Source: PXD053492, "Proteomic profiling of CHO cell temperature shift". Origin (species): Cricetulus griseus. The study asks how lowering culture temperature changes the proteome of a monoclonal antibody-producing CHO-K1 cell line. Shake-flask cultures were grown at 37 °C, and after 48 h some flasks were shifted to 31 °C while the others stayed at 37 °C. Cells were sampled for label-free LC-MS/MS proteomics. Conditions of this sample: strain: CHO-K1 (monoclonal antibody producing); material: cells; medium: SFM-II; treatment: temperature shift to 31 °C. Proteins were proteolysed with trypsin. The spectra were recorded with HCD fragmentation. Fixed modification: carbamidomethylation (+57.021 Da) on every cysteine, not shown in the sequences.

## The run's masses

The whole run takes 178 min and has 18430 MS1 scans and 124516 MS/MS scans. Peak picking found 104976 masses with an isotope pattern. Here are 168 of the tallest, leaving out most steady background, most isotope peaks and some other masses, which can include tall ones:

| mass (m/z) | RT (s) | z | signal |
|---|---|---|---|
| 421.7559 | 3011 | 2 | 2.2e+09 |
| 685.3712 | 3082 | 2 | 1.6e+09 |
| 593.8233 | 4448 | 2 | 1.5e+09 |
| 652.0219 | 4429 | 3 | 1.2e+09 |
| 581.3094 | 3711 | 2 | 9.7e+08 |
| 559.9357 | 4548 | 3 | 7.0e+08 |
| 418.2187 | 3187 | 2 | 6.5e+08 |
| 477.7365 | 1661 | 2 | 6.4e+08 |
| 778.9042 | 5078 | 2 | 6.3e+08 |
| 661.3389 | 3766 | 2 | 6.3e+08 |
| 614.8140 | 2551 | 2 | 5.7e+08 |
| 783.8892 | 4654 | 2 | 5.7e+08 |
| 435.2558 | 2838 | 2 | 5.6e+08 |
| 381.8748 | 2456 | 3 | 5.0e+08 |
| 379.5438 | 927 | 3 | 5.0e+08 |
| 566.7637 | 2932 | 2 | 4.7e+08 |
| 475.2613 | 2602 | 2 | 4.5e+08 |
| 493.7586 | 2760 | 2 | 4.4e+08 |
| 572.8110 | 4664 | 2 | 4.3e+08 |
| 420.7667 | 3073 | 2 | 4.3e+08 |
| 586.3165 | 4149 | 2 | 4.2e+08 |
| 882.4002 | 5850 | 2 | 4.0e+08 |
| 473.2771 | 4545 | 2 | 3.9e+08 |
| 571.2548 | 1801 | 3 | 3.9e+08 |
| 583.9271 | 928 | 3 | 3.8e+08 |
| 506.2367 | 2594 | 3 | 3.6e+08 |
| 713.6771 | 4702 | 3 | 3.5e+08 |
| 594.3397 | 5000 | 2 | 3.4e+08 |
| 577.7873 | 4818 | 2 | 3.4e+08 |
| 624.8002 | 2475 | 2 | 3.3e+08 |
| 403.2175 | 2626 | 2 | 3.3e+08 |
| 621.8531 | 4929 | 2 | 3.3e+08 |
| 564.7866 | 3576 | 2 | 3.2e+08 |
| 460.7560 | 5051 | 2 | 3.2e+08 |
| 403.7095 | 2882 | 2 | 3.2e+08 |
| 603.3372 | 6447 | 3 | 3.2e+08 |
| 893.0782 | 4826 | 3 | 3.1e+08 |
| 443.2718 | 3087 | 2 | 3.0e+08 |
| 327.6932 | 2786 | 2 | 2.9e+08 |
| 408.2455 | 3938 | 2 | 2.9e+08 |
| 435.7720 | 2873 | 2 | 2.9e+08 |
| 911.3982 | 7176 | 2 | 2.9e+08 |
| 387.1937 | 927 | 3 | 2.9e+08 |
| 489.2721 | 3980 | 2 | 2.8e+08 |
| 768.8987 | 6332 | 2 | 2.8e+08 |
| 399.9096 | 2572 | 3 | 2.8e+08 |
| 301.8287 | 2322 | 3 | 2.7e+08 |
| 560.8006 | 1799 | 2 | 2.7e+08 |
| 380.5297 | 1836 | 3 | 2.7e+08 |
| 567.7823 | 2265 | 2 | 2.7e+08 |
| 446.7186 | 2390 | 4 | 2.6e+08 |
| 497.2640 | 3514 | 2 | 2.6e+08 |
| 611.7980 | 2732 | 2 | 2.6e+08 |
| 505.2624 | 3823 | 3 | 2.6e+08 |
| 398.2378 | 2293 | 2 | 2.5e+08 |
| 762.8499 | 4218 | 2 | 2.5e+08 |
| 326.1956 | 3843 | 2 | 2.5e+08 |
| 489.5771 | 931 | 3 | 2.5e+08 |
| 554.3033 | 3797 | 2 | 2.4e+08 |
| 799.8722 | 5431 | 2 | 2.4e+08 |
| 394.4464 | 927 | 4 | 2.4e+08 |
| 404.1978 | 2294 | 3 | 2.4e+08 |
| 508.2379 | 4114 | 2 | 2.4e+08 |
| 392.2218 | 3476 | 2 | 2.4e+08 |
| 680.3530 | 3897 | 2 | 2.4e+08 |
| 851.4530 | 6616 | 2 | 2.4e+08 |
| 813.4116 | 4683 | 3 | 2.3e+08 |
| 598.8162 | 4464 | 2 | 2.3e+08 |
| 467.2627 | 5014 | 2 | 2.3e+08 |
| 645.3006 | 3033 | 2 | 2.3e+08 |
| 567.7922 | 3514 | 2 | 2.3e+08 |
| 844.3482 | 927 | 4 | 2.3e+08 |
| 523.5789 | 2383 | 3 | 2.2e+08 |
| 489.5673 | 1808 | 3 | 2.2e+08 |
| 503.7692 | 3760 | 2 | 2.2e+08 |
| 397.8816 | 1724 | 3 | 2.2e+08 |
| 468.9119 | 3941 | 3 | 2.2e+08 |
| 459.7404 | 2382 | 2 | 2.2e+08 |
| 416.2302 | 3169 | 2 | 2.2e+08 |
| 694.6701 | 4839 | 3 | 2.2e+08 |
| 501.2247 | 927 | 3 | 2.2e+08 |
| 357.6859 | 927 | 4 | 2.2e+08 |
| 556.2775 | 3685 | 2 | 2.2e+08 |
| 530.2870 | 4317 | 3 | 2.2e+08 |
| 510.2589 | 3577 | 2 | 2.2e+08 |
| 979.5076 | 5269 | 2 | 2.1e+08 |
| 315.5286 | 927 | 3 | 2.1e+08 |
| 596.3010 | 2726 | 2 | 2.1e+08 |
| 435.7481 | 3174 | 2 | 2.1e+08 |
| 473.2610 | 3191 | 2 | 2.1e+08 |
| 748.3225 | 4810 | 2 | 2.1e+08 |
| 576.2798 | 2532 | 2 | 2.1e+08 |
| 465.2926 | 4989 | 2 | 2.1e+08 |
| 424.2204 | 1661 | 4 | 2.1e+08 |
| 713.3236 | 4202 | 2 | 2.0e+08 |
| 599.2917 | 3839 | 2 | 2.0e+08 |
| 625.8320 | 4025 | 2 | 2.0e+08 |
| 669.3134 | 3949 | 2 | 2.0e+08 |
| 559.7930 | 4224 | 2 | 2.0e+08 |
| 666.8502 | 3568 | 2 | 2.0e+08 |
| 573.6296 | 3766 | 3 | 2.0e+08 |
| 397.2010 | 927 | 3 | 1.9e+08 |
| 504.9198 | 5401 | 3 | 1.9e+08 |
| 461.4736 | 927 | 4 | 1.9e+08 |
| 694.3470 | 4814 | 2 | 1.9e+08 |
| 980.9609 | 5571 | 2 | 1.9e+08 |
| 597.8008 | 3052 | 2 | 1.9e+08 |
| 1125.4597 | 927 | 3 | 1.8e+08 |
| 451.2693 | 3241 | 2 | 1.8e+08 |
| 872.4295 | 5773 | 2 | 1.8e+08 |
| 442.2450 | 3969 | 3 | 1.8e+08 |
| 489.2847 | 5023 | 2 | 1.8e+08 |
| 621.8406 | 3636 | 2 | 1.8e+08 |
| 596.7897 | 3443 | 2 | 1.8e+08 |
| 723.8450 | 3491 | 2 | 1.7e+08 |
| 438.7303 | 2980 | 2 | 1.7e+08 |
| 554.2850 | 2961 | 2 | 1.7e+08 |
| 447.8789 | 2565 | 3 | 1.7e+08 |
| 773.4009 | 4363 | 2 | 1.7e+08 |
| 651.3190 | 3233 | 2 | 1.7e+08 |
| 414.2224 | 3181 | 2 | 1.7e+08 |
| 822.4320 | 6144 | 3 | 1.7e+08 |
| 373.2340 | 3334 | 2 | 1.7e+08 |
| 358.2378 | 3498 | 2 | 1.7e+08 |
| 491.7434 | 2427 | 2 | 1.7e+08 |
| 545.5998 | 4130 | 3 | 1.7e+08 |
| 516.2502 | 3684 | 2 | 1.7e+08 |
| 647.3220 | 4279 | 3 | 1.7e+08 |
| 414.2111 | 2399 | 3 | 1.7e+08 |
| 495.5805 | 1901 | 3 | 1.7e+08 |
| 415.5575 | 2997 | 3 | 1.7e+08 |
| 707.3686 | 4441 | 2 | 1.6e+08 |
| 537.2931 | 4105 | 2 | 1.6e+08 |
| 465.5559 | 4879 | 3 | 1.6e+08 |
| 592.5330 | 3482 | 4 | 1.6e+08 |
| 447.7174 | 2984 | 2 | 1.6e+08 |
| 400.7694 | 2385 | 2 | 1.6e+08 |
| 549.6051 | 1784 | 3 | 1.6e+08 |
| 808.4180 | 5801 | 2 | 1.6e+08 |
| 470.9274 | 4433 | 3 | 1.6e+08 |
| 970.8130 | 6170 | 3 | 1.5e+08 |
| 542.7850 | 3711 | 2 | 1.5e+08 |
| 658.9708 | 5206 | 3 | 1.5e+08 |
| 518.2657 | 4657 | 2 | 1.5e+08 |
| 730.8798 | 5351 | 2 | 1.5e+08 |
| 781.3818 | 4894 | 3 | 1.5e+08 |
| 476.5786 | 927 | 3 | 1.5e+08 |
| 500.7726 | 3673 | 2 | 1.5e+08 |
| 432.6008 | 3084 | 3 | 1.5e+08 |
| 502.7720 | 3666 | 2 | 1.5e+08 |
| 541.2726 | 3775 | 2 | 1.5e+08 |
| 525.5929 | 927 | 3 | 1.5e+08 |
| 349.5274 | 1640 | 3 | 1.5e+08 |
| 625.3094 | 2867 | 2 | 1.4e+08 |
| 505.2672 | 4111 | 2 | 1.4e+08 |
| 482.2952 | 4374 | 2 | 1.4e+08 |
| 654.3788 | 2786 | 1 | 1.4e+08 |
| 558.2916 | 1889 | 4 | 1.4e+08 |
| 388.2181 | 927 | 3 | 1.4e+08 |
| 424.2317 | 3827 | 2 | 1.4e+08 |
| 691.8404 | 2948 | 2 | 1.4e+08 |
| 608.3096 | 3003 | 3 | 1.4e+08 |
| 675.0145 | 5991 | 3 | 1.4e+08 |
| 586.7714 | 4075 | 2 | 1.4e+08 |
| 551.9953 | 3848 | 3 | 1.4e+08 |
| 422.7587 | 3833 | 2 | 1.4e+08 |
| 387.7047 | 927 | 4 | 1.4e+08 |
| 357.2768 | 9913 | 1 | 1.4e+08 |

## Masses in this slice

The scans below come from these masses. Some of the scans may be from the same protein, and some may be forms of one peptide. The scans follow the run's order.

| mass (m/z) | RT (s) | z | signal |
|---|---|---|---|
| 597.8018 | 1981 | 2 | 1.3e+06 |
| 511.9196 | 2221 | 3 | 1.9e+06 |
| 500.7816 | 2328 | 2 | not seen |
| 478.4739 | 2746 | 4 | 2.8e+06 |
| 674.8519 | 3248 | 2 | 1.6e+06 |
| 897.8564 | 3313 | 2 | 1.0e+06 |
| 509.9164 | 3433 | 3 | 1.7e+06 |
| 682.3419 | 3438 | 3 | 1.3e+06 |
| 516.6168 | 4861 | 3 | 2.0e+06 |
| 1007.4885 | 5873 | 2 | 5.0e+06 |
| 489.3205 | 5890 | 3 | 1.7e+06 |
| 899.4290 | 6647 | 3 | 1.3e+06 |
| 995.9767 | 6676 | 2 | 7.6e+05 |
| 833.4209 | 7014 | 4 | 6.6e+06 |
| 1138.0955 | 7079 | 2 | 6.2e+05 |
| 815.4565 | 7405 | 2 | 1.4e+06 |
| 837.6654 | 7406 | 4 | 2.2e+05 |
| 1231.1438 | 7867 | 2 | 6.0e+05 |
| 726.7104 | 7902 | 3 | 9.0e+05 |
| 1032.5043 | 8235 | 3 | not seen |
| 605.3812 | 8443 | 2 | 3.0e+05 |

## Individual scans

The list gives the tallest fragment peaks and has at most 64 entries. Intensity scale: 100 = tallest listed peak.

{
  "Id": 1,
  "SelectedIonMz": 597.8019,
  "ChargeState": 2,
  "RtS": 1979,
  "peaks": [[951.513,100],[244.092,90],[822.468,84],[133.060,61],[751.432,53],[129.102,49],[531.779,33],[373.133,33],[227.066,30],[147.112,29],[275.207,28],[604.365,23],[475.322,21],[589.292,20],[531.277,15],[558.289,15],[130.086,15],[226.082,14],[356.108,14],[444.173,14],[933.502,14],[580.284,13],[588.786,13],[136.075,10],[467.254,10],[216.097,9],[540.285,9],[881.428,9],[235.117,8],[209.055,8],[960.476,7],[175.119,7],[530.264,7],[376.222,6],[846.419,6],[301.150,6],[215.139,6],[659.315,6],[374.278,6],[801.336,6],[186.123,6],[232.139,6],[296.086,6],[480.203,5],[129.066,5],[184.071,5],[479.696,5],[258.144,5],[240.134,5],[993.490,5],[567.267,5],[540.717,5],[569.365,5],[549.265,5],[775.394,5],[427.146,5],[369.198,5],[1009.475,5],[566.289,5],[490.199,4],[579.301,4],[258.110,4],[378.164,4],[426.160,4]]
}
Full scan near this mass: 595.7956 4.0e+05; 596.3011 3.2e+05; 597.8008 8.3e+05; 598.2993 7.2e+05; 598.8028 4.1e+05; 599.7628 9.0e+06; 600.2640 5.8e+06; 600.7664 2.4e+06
Assignments:
y8 951.513
b2 244.092
y7 822.468
y6 751.432
y1-H2O 129.102
y9-NH3^2+ 531.779
b3 373.133
b2-NH3 227.066
y1 147.112
y2 275.207
y5 604.365
y4 475.322
p-NH3^2+ 589.292
y9-H2O^2+ 531.277
y1-NH3 130.086
b2-H2O 226.082
b3-NH3 356.108
b4 444.173
y8-H2O 933.502
y8-H2O^2+ 467.254
a2 216.097
y9^2+ 540.285
y6^2+ 376.222
y3 374.278
b4-NH3 427.146
internal QE 258.110
internal FET 378.164
b4-H2O 426.160
Peptide call: DQEAFETVKK
Confidence in the match: 0.99
Also possible: none
From: Structural maintenance of chromosomes protein (Smc2, A0A9J7JAN7)

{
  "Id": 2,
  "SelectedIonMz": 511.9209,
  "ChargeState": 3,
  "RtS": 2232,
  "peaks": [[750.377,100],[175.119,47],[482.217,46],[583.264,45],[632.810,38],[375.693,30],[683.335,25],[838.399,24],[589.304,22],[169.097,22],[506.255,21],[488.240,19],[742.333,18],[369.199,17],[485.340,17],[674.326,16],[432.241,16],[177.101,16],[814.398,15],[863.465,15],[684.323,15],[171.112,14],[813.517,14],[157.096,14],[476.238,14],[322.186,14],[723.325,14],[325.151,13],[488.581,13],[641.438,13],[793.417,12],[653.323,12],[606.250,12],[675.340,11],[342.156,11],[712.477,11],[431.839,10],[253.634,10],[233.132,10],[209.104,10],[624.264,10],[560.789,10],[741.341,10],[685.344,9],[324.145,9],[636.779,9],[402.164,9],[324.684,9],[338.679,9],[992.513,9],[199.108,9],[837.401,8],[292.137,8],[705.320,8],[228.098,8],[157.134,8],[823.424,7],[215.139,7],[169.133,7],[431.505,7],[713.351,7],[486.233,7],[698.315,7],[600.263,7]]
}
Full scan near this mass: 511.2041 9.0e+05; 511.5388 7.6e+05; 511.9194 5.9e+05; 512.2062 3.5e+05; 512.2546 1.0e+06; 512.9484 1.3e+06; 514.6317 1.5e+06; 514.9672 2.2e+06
Assignments:
y6 750.377
y1 175.119
y12^2+ 632.810
y6^2+ 375.693
y13^2+ 683.335
y11^2+ 589.304
b2 169.097
y4 506.255
y8-NH3^2+ 488.240
y3 369.199
y13-H2O^2+ 674.326
y7^2+ 432.241
y7 863.465
internal PT-CO 171.112
y5 653.323
internal FHG 342.156
y4^2+ 253.634
y10^2+ 560.789
y8 992.513
internal PT 199.108
Peptide call: APTSGGAELPFHGHR
Confidence in the match: 0.99
Also possible: none
From: Haloacid dehalogenase-like hydrolase domain-containing 5 isoform X3 (Hdhd5, A0A9J7GFF1)
Likely interfering peptide: MHGGGPSVTAGVPLKK, 3+, precursor 512.61. Ions: y4 485.340, y6 641.438, b8 723.325, y8 813.517

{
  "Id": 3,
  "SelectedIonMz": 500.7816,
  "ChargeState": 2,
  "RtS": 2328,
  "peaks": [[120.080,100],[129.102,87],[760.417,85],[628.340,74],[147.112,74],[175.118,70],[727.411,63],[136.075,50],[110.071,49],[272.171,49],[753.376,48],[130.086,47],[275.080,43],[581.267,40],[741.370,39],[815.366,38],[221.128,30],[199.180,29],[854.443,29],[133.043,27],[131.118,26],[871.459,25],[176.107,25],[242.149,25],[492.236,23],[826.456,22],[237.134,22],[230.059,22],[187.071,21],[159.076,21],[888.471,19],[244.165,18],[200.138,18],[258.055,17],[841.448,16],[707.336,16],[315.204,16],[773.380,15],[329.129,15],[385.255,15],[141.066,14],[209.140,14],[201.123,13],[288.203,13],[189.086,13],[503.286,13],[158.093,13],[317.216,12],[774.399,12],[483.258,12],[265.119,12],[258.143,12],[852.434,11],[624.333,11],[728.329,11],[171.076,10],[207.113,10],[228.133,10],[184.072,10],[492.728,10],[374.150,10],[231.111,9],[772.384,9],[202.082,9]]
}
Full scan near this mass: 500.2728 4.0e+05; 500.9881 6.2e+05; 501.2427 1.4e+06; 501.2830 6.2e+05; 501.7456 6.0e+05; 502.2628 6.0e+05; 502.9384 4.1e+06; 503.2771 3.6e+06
Assignments: no assignments
Peptide call: unassigned
A peptide near this m/z would explain some peaks: CNVENLPR, 2+, precursor 501.24. Ions: y1 175.118, y2 272.171, b2 275.080, b3 374.150, y3 385.255, y5 628.340, y6 727.411, y7 841.448

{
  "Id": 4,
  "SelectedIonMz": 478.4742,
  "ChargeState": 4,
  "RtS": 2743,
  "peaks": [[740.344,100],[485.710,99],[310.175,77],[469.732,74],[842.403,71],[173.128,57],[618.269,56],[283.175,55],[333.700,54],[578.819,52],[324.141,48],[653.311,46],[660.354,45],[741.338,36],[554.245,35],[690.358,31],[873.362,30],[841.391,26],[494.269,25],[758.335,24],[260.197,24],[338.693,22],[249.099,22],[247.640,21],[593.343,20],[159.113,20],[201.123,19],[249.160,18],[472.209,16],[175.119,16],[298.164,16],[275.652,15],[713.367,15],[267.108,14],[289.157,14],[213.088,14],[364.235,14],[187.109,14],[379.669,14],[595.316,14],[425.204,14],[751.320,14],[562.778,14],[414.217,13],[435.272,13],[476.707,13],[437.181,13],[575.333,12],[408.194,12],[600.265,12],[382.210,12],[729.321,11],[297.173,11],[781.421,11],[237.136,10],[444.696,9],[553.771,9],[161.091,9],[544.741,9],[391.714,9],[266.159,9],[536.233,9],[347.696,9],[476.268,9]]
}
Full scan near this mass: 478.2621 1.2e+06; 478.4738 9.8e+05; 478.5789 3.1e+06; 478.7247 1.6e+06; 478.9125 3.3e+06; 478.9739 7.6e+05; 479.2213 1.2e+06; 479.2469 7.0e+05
Assignments:
y8^2+ 485.710
b7 842.403
y8^3+ 324.141
y7 873.362
y6 758.335
y3 472.209
y1 175.119
b6 713.367
b3 364.235
y6^2+ 379.669
b4 435.272
y8-H2O^2+ 476.707
y7^2+ 437.181
y4 600.265
Peptide call: LLHAYDEVPDGTQCHR
Confidence in the match: 0.99
Also possible: none
From: NADH dehydrogenase [ubiquinone] 1 alpha subcomplex subunit 11 (A0A8C2MZV8)
Likely interfering peptide: HKLDVTSVEDYK, 3+, precursor 478.58. Ions: b2 266.159, y2 310.175, y3 425.204, b4 494.269, y4 554.245, b5 593.343, y5 653.311, y6 740.344, b7 781.421, y7 841.391

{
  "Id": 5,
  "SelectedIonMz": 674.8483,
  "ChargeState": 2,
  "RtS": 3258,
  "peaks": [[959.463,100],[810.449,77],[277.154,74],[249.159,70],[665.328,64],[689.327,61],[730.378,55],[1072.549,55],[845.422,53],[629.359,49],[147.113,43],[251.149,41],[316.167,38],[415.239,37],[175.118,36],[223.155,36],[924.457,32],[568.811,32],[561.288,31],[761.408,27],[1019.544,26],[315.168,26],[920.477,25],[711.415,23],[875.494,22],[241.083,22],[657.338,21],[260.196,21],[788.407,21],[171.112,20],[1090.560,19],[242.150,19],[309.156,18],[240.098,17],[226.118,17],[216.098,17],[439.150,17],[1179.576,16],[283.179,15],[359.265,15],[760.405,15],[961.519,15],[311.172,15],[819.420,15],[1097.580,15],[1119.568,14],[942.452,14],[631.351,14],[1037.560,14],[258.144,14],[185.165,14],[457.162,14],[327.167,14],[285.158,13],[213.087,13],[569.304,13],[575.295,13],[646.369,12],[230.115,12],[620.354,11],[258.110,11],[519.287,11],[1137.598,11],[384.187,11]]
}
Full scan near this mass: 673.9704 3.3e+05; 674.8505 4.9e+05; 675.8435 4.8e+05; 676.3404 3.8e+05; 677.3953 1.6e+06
Assignments:
y9 959.463
b2 277.154
a2 249.159
y6 689.327
y10 1072.549
y8 845.422
y1 175.118
y7 788.407
b9-NH3 942.452
internal ING 285.158
y5 575.295
Peptide call: YLINGVNANNTR
Confidence in the match: 0.99
Also possible: none
From: Structural maintenance of chromosomes protein (Smc2, A0A9J7JAN7)

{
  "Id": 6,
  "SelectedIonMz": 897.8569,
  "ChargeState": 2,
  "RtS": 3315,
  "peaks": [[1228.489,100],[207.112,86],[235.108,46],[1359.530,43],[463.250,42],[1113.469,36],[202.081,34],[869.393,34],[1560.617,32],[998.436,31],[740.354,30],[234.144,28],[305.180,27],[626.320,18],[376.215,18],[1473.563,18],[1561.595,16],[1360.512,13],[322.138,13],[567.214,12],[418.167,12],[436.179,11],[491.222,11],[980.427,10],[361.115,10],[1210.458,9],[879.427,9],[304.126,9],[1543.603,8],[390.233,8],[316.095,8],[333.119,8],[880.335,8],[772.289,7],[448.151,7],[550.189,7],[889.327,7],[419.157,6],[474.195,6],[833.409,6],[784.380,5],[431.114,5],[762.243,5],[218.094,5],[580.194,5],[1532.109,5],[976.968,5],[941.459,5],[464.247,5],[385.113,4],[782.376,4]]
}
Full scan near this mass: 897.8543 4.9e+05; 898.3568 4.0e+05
Assignments:
y11 1228.489
a2 207.112
b2 235.108
y12 1359.530
y5 463.250
y10 1113.469
internal SN 202.081
y8 869.393
y14 1560.617
y9 998.436
y7 740.354
y2 234.144
y3 305.180
y6 626.320
y4 376.215
y13 1473.563
b14 1561.595
b3 322.138
b5 567.214
b4-H2O 418.167
b4 436.179
y9-H2O 980.427
internal NMD 361.115
y11-H2O 1210.458
b3-H2O 304.126
y14-NH3 1543.603
internal SNM 333.119
y14-NH3^2+ 772.289
b5-NH3 550.189
p-NH3^2+ 889.327
b4-NH3 419.157
Peptide call: SFSNMDDEENYSAASK
Confidence in the match: 0.99
Also possible: none
From: Centromere/kinetochore protein zw10 homolog (Zw10, G3ILM5)

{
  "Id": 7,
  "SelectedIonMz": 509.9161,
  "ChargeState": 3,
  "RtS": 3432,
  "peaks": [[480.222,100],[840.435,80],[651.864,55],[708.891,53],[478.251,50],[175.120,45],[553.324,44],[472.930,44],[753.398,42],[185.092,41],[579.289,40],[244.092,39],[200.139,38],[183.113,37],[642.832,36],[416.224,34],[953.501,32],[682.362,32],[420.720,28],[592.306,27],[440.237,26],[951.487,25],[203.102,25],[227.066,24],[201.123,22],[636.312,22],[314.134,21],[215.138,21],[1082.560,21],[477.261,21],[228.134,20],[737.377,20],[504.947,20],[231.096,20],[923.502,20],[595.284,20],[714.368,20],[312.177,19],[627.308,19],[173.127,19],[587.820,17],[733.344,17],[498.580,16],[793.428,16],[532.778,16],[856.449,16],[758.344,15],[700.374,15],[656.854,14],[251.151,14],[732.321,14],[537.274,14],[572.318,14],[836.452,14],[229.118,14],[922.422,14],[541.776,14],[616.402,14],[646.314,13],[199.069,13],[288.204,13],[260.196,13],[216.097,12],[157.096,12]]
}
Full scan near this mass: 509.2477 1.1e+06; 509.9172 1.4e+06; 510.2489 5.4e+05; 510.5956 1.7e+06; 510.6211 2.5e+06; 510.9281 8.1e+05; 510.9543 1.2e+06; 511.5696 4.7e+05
Assignments:
y7 840.435
y1 175.120
y4 553.324
y6 753.398
b2 244.092
y11^2+ 642.832
y8 953.501
y5 682.362
y7^2+ 420.720
y10^2+ 592.306
y3 440.237
b2-NH3 227.066
y9 1082.560
y8^2+ 477.261
y2 312.177
y9-H2O^2+ 532.778
y9^2+ 541.776
a2 216.097
Peptide call: DQTTELSAELQHR
Confidence in the match: 0.99
Also possible: none
From: GRIP1-associated protein 1 (I79_012261, G3HNC4)

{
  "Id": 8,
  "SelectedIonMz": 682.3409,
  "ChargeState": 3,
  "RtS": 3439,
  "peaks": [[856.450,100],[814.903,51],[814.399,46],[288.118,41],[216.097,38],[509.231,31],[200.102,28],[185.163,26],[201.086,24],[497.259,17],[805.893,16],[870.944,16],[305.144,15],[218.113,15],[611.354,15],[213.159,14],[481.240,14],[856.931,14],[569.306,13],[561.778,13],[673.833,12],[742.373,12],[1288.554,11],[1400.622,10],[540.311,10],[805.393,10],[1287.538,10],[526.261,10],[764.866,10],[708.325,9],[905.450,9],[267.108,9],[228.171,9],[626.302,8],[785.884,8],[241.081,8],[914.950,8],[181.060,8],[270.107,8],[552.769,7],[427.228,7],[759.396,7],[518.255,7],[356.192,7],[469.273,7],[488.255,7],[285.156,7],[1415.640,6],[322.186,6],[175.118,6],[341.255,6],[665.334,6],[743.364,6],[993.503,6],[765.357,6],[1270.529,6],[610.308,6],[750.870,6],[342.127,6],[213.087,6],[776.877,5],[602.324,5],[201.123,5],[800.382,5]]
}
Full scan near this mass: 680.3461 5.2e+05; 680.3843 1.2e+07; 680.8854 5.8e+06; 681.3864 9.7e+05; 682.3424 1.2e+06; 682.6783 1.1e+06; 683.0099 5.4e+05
Assignments:
b15^2+ 13C 814.903
b15^2+ 814.399
y3-NH3 288.118
y2-H2O 200.102
a2 185.163
y2-NH3 201.086
b15-NH3^2+ 805.893
b16^2+ 870.944
y3 305.144
y2 218.113
b2 213.159
b13^2+ 742.373
b15-H2O^2+ 805.393
internal PNGEK 526.261
b17-H2O^2+ 905.450
b14^2+ 785.884
b3 341.255
internal PDE 342.127
b14-H2O^2+ 776.877
Peptide call: IVKPNGEKPDEFESGISQA
Confidence in the match: 0.90
Also possible: none
From: 40S ribosomal protein S7 (Rps7, A0A3L7HDQ3)

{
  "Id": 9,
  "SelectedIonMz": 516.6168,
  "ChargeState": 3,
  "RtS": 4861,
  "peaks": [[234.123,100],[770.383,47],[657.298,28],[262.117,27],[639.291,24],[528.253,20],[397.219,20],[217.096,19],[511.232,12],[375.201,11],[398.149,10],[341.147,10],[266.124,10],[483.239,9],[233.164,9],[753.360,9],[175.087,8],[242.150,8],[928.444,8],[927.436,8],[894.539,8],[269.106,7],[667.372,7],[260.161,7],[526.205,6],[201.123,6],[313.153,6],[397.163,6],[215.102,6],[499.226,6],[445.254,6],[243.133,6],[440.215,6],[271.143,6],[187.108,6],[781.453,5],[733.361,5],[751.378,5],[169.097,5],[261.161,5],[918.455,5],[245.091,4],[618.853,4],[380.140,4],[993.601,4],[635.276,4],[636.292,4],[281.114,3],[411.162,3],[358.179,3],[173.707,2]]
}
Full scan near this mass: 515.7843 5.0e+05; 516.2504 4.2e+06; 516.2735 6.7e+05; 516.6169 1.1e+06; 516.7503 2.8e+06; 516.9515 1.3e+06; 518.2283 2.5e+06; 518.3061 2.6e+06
Assignments:
y8 894.539
y12^2+ 667.372
b2 215.102
y12^3+ 445.254
a2 187.108
y7 781.453
y11^2+ 618.853
y9 993.601
b6-H2O 636.292
Peptide call: VDPDQVILSHSPLK
Confidence in the match: 0.90
Also possible: none
From: Haloacid dehalogenase-like hydrolase domain-containing 5 isoform X3 (Hdhd5, A0A9J7GFF1)
Likely interfering peptide: NFLEMHQL, 2+, precursor 516.25. Ions: y2 260.161, b2 262.117, b3 375.201, y3 397.219, y5 657.298, y6 770.383

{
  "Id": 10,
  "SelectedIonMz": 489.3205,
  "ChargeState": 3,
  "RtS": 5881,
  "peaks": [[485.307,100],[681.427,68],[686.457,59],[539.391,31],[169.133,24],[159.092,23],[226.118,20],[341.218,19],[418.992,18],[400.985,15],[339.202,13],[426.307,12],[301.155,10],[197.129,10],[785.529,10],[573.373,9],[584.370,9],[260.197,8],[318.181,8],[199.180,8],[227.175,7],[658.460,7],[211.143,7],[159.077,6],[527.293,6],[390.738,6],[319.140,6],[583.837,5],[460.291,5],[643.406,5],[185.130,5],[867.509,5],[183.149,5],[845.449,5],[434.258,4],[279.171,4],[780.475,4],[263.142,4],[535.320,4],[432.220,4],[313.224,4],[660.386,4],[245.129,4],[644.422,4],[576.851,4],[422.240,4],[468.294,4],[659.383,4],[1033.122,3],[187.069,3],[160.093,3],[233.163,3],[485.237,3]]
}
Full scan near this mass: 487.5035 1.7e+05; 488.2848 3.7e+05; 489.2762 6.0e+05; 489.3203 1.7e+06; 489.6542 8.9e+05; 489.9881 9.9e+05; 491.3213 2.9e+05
Assignments:
y4 485.307
y6 681.427
b6 686.457
b5 539.391
internal VP-CO 169.133
internal PQ 226.118
y6^2+ 341.218
internal PQL 339.202
b4 426.307
internal VP 197.129
b7 785.529
y5 584.370
y2 260.197
internal II-CO 199.180
internal II 227.175
a6 658.460
internal AI 185.130
internal PVPQL 535.320
b3 313.224
internal PVPQ 422.240
Peptide call: KAIIIFVPVPQLK
Confidence in the match: 0.99
Also possible: none
From: 40S ribosomal protein S7 (Rps7, A0A3L7HDQ3)

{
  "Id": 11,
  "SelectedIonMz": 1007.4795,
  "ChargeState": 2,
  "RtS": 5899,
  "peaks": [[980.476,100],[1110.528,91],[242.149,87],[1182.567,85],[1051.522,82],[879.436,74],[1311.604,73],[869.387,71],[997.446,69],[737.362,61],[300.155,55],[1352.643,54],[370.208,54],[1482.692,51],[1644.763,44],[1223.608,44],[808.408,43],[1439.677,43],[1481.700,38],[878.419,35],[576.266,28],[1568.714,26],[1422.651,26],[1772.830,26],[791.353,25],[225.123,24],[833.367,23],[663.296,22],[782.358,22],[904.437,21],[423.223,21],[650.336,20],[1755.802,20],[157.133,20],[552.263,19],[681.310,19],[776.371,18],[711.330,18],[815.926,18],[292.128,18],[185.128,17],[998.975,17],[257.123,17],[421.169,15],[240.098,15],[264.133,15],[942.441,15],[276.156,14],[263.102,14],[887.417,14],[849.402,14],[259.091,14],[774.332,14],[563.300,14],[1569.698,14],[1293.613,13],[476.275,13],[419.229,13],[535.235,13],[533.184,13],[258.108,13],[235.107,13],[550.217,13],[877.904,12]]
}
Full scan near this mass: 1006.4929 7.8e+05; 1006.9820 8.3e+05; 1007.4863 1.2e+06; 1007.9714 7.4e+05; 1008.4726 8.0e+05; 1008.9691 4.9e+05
Assignments:
y9 1110.528
b2 242.149
y7 869.387
y8 997.446
y11 1352.643
b3 370.208
y12 13C 1482.692
y13 1644.763
y10 1223.608
y12 1481.700
y14 1772.830
b6 791.353
b2-NH3 225.123
y5-H2O 663.296
y6 782.358
b7 904.437
y3 423.223
y14-NH3 1755.802
y4 552.263
y5 681.310
internal QY 292.128
p-NH3^2+ 998.975
internal QQ 257.123
internal QYE 421.169
internal QY-CO 264.133
y15-NH3^2+ 942.441
y2 276.156
b7-NH3 887.417
internal EE 259.091
b6-NH3 774.332
y4-NH3 535.235
internal QYEE 550.217
y14-H2O^2+ 877.904
Peptide call: LQQYEEIIQSTEEFEK
Confidence in the match: 0.99
Also possible: none
From: Centromere/kinetochore protein zw10 homolog (Zw10, G3ILM5)

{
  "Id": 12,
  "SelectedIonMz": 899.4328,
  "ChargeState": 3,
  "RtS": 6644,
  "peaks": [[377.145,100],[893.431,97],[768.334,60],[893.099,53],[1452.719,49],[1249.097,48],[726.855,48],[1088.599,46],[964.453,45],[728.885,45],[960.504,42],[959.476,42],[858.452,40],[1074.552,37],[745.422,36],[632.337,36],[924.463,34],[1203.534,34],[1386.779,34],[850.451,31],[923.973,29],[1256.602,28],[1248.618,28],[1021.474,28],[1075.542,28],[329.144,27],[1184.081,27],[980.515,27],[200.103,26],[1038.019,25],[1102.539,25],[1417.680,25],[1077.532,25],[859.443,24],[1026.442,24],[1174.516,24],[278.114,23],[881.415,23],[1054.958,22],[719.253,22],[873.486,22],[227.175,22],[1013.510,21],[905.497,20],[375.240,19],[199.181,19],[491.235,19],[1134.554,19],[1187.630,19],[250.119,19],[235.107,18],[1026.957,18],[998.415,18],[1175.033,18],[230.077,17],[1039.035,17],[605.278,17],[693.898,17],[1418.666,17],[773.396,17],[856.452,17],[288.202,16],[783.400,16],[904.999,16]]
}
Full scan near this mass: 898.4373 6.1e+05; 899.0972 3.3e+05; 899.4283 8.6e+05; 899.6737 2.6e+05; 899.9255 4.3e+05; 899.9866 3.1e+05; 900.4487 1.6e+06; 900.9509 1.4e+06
Assignments:
p-NH3^3+ 893.431
p-H2O^3+ 893.099
y8 960.504
y15^2+ 858.452
y9 1074.552
y6 745.422
y5 632.337
y16^2+ 923.973
y21^2+ 1248.618
b3 329.144
y20^2+ 1184.081
y17^2+ 980.515
b2 200.103
y18^2+ 1038.019
y19^2+ 1102.539
y12 1417.680
b6-NH3 719.253
y7 873.486
y3 375.240
y10 1187.630
y13^2+ 773.396
y7-NH3 856.452
y2 288.202
Peptide call: QAEYEDLMGLKDDLNSQLQESLR picked at isotope +1
Confidence in the match: 0.99
Also possible: none
From: GRIP1-associated protein 1 (I79_012261, G3HNC4)

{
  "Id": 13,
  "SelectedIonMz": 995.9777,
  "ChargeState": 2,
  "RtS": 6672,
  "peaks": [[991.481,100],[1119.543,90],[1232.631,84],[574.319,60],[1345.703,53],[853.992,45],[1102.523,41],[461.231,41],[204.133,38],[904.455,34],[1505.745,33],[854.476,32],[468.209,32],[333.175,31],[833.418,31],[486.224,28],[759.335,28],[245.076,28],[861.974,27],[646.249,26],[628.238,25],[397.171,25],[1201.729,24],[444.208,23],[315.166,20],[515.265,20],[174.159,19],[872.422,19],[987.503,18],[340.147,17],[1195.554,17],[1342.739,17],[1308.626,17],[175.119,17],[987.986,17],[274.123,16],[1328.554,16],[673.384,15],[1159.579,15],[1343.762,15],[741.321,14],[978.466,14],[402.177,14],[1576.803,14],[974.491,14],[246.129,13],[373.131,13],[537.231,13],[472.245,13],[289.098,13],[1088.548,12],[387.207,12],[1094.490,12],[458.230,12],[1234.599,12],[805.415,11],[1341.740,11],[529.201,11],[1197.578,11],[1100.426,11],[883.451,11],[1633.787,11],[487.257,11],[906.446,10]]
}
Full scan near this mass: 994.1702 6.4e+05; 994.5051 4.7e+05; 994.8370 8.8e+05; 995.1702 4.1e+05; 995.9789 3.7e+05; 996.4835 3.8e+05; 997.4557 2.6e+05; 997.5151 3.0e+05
Assignments:
y9 991.481
y10 1119.543
y11 1232.631
y5 574.319
y12 1345.703
y10-NH3 1102.523
y4 461.231
y2 204.133
y8 904.455
y13 1505.745
b5-H2O 468.209
y3 333.175
y7 833.418
b5 486.224
b7 759.335
b2 245.076
b6 646.249
b6-H2O 628.238
b4-H2O 397.171
y4-NH3 444.208
y3-H2O 315.166
internal CLLQ 515.265
b8 872.422
b3-H2O 340.147
internal CL 274.123
y6 673.384
b7-H2O 741.321
internal LGAC 402.177
y14 1576.803
internal GAC 289.098
internal CLL 387.207
y15 1633.787
Peptide call: EDLGACLLQSACVLQEGK
Confidence in the match: 0.99
Also possible: none
From: Cytochrome c oxidase assembly factor 5 (LOC100766959, A0A8C2MXT5)

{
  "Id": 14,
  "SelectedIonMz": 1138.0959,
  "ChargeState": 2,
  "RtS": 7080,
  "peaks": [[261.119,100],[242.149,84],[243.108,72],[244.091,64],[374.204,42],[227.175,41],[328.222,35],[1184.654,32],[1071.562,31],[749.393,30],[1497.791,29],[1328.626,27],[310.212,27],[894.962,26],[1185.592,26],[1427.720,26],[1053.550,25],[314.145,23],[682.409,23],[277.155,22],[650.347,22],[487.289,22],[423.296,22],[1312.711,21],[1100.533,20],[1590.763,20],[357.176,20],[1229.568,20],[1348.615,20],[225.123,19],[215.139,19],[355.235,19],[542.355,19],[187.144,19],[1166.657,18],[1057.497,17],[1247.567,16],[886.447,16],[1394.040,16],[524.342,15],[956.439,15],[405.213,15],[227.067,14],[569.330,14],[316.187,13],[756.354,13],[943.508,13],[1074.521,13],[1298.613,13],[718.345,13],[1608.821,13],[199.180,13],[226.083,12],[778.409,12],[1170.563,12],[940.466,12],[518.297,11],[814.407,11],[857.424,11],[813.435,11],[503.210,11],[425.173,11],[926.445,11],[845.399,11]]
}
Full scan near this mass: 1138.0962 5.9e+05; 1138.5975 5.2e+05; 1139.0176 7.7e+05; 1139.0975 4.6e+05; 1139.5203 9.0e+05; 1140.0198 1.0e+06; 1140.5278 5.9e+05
Assignments:
y2 261.119
internal QI 242.149
y2-H2O 243.108
y2-NH3 244.091
y3 374.204
b2 227.175
b3 328.222
b11 1184.654
b10 1071.562
b14 1497.791
b3-H2O 310.212
b10-H2O 1053.550
internal QNA 314.145
b7-H2O 682.409
internal YL 277.155
y5 650.347
y4 487.289
b4-H2O 423.296
b12 1312.711
y3-NH3 357.176
internal IT 215.139
internal LLQ 355.235
b5 542.355
internal IT-CO 187.144
b11-H2O 1166.657
b5-H2O 524.342
internal QYL 405.213
internal TIT 316.187
b9 943.508
y9-NH3 1074.521
b15-NH3 1608.821
a2 199.180
y6 778.409
internal QYLL 518.297
Peptide call: IITITGTQDQIQNAQYLLQN
Confidence in the match: 0.99
Also possible: none
From: Heterogeneous nuclear ribonucleoprotein K (Hnrnpk, A0A8C2MJP9)

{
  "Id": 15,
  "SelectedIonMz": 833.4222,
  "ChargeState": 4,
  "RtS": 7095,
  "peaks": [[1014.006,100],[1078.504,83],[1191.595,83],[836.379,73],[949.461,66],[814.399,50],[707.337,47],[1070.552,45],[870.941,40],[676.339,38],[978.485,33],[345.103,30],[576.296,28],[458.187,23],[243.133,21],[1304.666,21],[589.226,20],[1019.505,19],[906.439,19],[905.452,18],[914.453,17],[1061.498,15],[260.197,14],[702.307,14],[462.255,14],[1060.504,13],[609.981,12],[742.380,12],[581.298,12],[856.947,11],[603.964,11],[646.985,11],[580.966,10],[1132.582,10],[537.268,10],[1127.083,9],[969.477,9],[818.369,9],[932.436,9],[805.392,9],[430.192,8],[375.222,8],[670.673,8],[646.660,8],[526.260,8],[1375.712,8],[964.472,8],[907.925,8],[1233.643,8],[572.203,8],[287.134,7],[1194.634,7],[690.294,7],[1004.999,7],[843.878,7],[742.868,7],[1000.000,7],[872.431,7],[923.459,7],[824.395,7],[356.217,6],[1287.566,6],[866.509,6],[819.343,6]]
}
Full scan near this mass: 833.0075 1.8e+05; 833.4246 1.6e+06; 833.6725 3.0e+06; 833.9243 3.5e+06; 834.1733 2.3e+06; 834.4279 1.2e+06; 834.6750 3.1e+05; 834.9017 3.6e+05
Against scan 8, this peptide measures about 1285.66 Da heavier. Shared peaks include scan 8's b13^2+, b15^2+ and b16^2+.
Assignments:
b19^2+ 1014.006
y9 1078.504
y10 1191.595
y7 836.379
y8 949.461
b15^2+ 814.399
y6 707.337
b20^2+ 1070.552
b16^2+ 870.941
b19^3+ 676.339
b18^2+ 978.485
y5 576.296
internal LE 243.133
y11 1304.666
b17-H2O^2+ 905.452
b17^2+ 914.453
y9-H2O 13C 1061.498
y2 260.197
y4 462.255
y9-H2O 1060.504
b17^3+ 609.981
b13^2+ 742.380
b16^3+ 13C 581.298
b16^3+ 580.966
b21^2+ 1127.083
b18-H2O^2+ 969.477
y7-H2O 818.369
y8-NH3 932.436
b15-H2O^2+ 805.392
internal NSDL 430.192
y3 375.222
internal PNGEK 526.260
y12 1375.712
internal SQA 287.134
b19-H2O^2+ 1004.999
internal LLE 356.217
b8 866.509
y7-NH3 819.343
Peptide call: IVKPNGEKPDEFESGISQALLELEMNSDLK
Confidence in the match: 0.99
Also possible: none
From: 40S ribosomal protein S7 (Rps7, A0A3L7HDQ3)

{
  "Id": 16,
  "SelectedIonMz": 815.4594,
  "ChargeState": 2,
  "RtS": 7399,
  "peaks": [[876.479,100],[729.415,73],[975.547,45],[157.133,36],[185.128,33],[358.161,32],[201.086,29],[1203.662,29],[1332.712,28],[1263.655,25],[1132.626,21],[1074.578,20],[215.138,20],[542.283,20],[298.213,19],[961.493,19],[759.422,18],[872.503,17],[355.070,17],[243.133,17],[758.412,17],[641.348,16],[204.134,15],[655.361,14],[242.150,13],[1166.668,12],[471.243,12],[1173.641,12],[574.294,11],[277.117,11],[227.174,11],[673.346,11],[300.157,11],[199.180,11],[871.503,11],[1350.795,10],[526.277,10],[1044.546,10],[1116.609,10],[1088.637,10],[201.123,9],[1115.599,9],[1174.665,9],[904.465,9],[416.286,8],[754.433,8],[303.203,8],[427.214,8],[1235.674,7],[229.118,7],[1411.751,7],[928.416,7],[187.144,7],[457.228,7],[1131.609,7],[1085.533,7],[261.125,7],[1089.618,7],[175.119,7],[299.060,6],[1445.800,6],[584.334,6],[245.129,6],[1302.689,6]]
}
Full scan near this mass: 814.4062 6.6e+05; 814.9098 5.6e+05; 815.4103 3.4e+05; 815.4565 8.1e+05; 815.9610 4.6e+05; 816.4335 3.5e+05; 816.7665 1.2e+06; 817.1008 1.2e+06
Assignments:
y8 876.479
y7 729.415
y9 975.547
a2 157.133
b2 185.128
internal LED 358.161
y11 1203.662
y12 1332.712
internal LE-CO 215.138
b5 542.283
b3 298.213
internal LE 243.133
y2 204.134
b6 655.361
internal ILED 471.243
internal IL 227.174
internal IL-CO 199.180
y10 1088.637
internal DL-CO 201.123
y4 416.286
b7 754.433
y3 303.203
internal DL 229.118
internal EDLV 457.228
y13 1445.800
internal FP 245.129
Peptide call: AILEDLVFPSEIVGK
Confidence in the match: 0.99
Also possible: none
From: 40S ribosomal protein S7 (Rps7, A0A3L7HDQ3)

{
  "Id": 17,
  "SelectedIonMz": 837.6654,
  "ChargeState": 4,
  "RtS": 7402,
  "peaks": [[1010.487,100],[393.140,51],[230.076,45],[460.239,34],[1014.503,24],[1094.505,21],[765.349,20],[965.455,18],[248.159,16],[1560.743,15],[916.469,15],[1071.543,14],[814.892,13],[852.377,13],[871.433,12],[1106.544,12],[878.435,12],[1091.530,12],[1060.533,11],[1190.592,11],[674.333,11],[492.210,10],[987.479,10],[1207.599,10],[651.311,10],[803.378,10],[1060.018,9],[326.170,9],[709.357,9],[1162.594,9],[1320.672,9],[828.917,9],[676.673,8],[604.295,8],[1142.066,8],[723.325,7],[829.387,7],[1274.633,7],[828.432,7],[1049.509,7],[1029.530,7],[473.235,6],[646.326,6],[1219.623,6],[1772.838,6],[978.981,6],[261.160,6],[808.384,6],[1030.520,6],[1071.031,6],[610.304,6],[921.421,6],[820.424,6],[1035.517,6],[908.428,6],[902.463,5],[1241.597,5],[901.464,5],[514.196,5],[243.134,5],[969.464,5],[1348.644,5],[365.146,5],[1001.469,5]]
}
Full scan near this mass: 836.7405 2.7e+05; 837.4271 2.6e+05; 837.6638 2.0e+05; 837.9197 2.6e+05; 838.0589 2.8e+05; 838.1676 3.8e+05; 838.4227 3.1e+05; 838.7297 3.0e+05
Assignments:
b19^2+ 1014.503
y9 1094.505
y8 965.455
b15^2+ 814.892
y7 852.377
b16^2+ 871.433
b11-H2O 1190.592
y10 1207.599
y11 1320.672
b19^3+ 676.673
y10^2+ 604.295
y6 723.325
b18^2+ 978.981
b20^2+ 1071.031
b17^3+ 610.304
y8-CH4SO 13C 902.463
y8-CH4SO 901.464
Peptide call: IVKPN(+0.98)GEKPDEFESGISQALLELEM(+15.99)NSDLK
Confidence in the match: 0.90
Also possible: none
From: 40S ribosomal protein S7 (Rps7, A0A3L7HDQ3)

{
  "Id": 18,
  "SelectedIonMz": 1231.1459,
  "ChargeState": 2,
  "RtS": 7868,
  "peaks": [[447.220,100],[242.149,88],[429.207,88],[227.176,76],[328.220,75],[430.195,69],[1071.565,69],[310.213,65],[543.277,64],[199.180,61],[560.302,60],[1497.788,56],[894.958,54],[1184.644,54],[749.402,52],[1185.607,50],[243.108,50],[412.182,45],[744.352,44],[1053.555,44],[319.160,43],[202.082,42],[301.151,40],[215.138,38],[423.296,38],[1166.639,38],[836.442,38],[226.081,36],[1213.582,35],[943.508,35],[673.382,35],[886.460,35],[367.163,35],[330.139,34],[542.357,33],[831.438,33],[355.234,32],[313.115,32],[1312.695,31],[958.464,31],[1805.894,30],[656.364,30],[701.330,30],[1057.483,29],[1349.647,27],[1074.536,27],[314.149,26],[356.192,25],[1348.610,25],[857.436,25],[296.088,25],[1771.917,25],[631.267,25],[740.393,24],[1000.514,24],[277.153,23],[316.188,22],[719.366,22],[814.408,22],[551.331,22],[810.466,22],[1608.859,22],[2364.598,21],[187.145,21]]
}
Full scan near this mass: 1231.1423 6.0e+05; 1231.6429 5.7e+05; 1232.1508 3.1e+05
Against scan 14, this peptide measures about 186.10 Da heavier. The peaks in common include that scan's b2, b3, b5, b9, b10, b11, b12 and b14. Moved by the same mass: scan 14's y2 to 447.220 (y4 here), y3 to 560.302 (y5 here), y4 to 673.382 (y6 here), y5 to 836.442 (y7 here).
Assignments:
y4 447.220
internal QI 242.149
y4-H2O 429.207
b2 227.176
b3 328.220
y4-NH3 430.195
b10 1071.565
b3-H2O 310.213
y5-NH3 543.277
a2 199.180
y5 560.302
b14 1497.788
b11 1184.644
internal QN 243.108
b10-H2O 1053.555
y3 319.160
internal NS 202.082
y3-H2O 301.151
internal IT 215.138
b4-H2O 423.296
b11-H2O 1166.639
y7 836.442
b9 943.508
y6 673.382
internal QNS 330.139
b5 542.357
internal LLQ 355.234
b12 1312.695
y6-NH3 656.364
internal IQN 356.192
b16-NH3 1771.917
internal YL 277.153
internal TIT 316.188
b8-H2O 810.466
internal IT-CO 187.145
Peptide call: IITITGTQDQIQNAQYLLQNSV
Confidence in the match: 0.99
Also possible: none
From: Heterogeneous nuclear ribonucleoprotein K (Hnrnpk, A0A8C2MJP9)

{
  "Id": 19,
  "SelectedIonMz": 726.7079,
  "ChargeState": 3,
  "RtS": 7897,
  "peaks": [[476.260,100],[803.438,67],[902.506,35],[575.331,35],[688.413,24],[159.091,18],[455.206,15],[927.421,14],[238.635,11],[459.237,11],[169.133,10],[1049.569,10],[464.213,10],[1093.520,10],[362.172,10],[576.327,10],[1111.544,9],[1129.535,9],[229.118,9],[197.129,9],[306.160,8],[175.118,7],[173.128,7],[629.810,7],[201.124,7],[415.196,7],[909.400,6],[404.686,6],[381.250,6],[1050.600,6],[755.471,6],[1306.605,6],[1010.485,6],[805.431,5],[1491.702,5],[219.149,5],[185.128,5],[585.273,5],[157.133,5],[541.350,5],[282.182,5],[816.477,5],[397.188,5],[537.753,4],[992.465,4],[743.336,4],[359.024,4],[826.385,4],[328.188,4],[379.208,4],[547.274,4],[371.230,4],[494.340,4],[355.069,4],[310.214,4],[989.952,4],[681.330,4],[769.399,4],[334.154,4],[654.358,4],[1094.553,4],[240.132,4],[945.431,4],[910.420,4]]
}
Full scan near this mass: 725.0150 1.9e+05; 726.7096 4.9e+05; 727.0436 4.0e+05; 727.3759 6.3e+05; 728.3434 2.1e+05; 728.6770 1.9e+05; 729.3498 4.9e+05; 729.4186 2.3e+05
Assignments:
y4 476.260
y7 803.438
y8 902.506
y5 575.331
y6 688.413
y4^2+ 238.635
y4-NH3 459.237
internal PV-CO 169.133
y9 1049.569
internal FVD 362.172
b11-H2O 1111.544
b11 1129.535
internal DL 229.118
internal PV 197.129
y1 175.118
internal DL-CO 201.124
b4 381.250
b10-H2O 1010.485
b2 185.128
a2 157.133
b3 282.182
internal VDL 328.188
y3 379.208
b5 494.340
internal PVL 310.214
b7 769.399
b6 654.358
Peptide call: LAPVLCDGTTTFVDLVPGFR
Confidence in the match: 0.99
Also possible: none
From: Centromere/kinetochore protein zw10 homolog (Zw10, G3ILM5)

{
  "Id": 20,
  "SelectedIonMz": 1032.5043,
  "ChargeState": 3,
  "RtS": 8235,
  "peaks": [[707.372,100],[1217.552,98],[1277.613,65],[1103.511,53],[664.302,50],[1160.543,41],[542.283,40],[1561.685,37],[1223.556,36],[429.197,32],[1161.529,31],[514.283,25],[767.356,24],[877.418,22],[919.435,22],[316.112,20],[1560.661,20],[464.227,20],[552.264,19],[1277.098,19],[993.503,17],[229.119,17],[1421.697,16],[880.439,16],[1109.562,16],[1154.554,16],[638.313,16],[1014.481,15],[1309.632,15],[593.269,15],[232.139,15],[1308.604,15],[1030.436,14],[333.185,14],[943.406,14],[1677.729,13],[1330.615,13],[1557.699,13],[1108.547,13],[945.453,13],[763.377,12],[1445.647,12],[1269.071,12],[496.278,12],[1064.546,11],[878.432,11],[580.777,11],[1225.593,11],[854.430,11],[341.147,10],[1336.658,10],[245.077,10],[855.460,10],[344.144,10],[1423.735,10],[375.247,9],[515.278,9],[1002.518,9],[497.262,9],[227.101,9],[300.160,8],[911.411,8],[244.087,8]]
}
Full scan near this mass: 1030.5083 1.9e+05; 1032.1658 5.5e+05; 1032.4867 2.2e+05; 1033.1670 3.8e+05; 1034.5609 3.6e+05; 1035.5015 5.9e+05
Assignments:
y12 1217.552
y10 1103.511
y6 664.302
y11 1160.543
b5 542.283
b4 429.197
a5 514.283
y8 877.418
internal AED 316.112
y4 464.227
y10^2+ 552.264
y24^2+ 1277.098
b13 1421.697
internal PPNTLD 638.313
y5 593.269
y2 232.139
y3 333.185
y13 1330.615
y7 763.377
y14 1445.647
b10 1064.546
y11^2+ 580.777
internal IDD 344.144
Peptide call: LAEDLPPNTLDELIDDLGGPENVAEMTGR picked at isotope +1
Confidence in the match: 0.95
Also possible: none
From: Protein strawberry notch homolog 1 (Sbno1, A0A8C2MLK1)

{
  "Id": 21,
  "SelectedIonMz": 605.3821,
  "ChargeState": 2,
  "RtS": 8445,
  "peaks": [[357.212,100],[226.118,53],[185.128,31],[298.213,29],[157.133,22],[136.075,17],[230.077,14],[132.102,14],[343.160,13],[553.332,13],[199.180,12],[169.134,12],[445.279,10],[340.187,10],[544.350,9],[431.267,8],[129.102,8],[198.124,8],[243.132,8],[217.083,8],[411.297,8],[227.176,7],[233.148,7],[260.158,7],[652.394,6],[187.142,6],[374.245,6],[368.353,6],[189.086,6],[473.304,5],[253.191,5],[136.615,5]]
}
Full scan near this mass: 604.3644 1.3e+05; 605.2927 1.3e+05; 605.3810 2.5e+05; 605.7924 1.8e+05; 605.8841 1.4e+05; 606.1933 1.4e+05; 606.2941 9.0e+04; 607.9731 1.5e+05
Assignments:
y3 357.212
internal PQ 226.118
b2 185.128
b3 298.213
a2 157.133
y1 132.102
y5 553.332
internal II-CO 199.180
y3-NH3 340.187
internal PQ-CO 198.124
y2-NH3 243.132
b4 411.297
internal II 227.176
y2 260.158
y6 652.394
internal IIF 374.245
Peptide call: AIIIFVPVPQL
Confidence in the match: 0.99
Also possible: none
From: 40S ribosomal protein S7 (Rps7, A0A3L7HDQ3)

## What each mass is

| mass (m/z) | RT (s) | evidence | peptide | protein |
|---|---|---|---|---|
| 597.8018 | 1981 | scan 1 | DQEAFETVKK | Smc2 |
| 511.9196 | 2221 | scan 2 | APTSGGAELPFHGHR | Hdhd5 |
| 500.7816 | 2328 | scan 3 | unlabelled | - |
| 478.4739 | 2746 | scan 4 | LLHAYDEVPDGTQCHR | NADH dehydrogenase [ubiquinone] 1 alpha subcomplex subunit 11 (A0A8C2MZV8) |
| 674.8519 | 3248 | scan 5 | YLINGVNANNTR | Smc2 |
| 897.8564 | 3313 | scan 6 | SFSNMDDEENYSAASK | Zw10 |
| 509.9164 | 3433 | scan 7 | DQTTELSAELQHR | GRIP1-associated protein 1 (G3HNC4) |
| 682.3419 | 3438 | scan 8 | IVKPNGEKPDEFESGISQA | Rps7 |
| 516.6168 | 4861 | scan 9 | VDPDQVILSHSPLK | Hdhd5 |
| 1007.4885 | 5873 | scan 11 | LQQYEEIIQSTEEFEK | Zw10 |
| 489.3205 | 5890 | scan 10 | KAIIIFVPVPQLK | Rps7 |
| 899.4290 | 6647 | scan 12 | QAEYEDLMGLKDDLNSQLQESLR picked at isotope +1 | GRIP1-associated protein 1 (G3HNC4) |
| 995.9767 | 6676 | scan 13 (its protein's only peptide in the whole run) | EDLGACLLQSACVLQEGK | Cytochrome c oxidase assembly factor 5 (A0A8C2MXT5) (rests on one peptide) |
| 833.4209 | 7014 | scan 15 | IVKPNGEKPDEFESGISQALLELEMNSDLK | Rps7 |
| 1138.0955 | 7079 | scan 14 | IITITGTQDQIQNAQYLLQN | Hnrnpk |
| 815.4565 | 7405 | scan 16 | AILEDLVFPSEIVGK | Rps7 |
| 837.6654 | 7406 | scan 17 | IVKPN(+0.98)GEKPDEFESGISQALLELEM(+15.99)NSDLK | Rps7 |
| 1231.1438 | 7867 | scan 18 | IITITGTQDQIQNAQYLLQNSV | Hnrnpk |
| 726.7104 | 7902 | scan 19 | LAPVLCDGTTTFVDLVPGFR | Zw10 |
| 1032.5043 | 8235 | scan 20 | LAEDLPPNTLDELIDDLGGPENVAEMTGR picked at isotope +1 | Sbno1 |
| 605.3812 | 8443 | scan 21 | AIIIFVPVPQL | Rps7 |

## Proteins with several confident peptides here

- Scans 1 and 5: 2 peptides of Structural maintenance of chromosomes protein (Smc2, A0A9J7JAN7). These scans cover residues 115-126 and 447-456 of its 1191 residues.
- Scans 2 and 9: 2 peptides of Haloacid dehalogenase-like hydrolase domain-containing 5 isoform X3 (Hdhd5, A0A9J7GFF1). These scans cover residues 111-124 and 399-413 of its 445 residues.
- Scans 6, 11 and 19: 3 peptides of Centromere/kinetochore protein zw10 homolog (Zw10, G3ILM5). These scans cover residues 358-373, 563-582 and 609-624 of its 779 residues.
- Scans 7 and 12: 2 peptides of GRIP1-associated protein 1 (I79_012261, G3HNC4). These scans cover residues 548-583 of its 1014 residues.
- Scans 8, 10, 15, 16, 17 and 21: 5 peptides of 40S ribosomal protein S7 (Rps7, A0A3L7HDQ3). These scans cover residues 8-37, 58-70 and 128-142 of its 194 residues.
- Scans 14 and 18: 2 peptides of Heterogeneous nuclear ribonucleoprotein K (Hnrnpk, A0A8C2MJP9). These scans cover residues 455-476 of its 484 residues.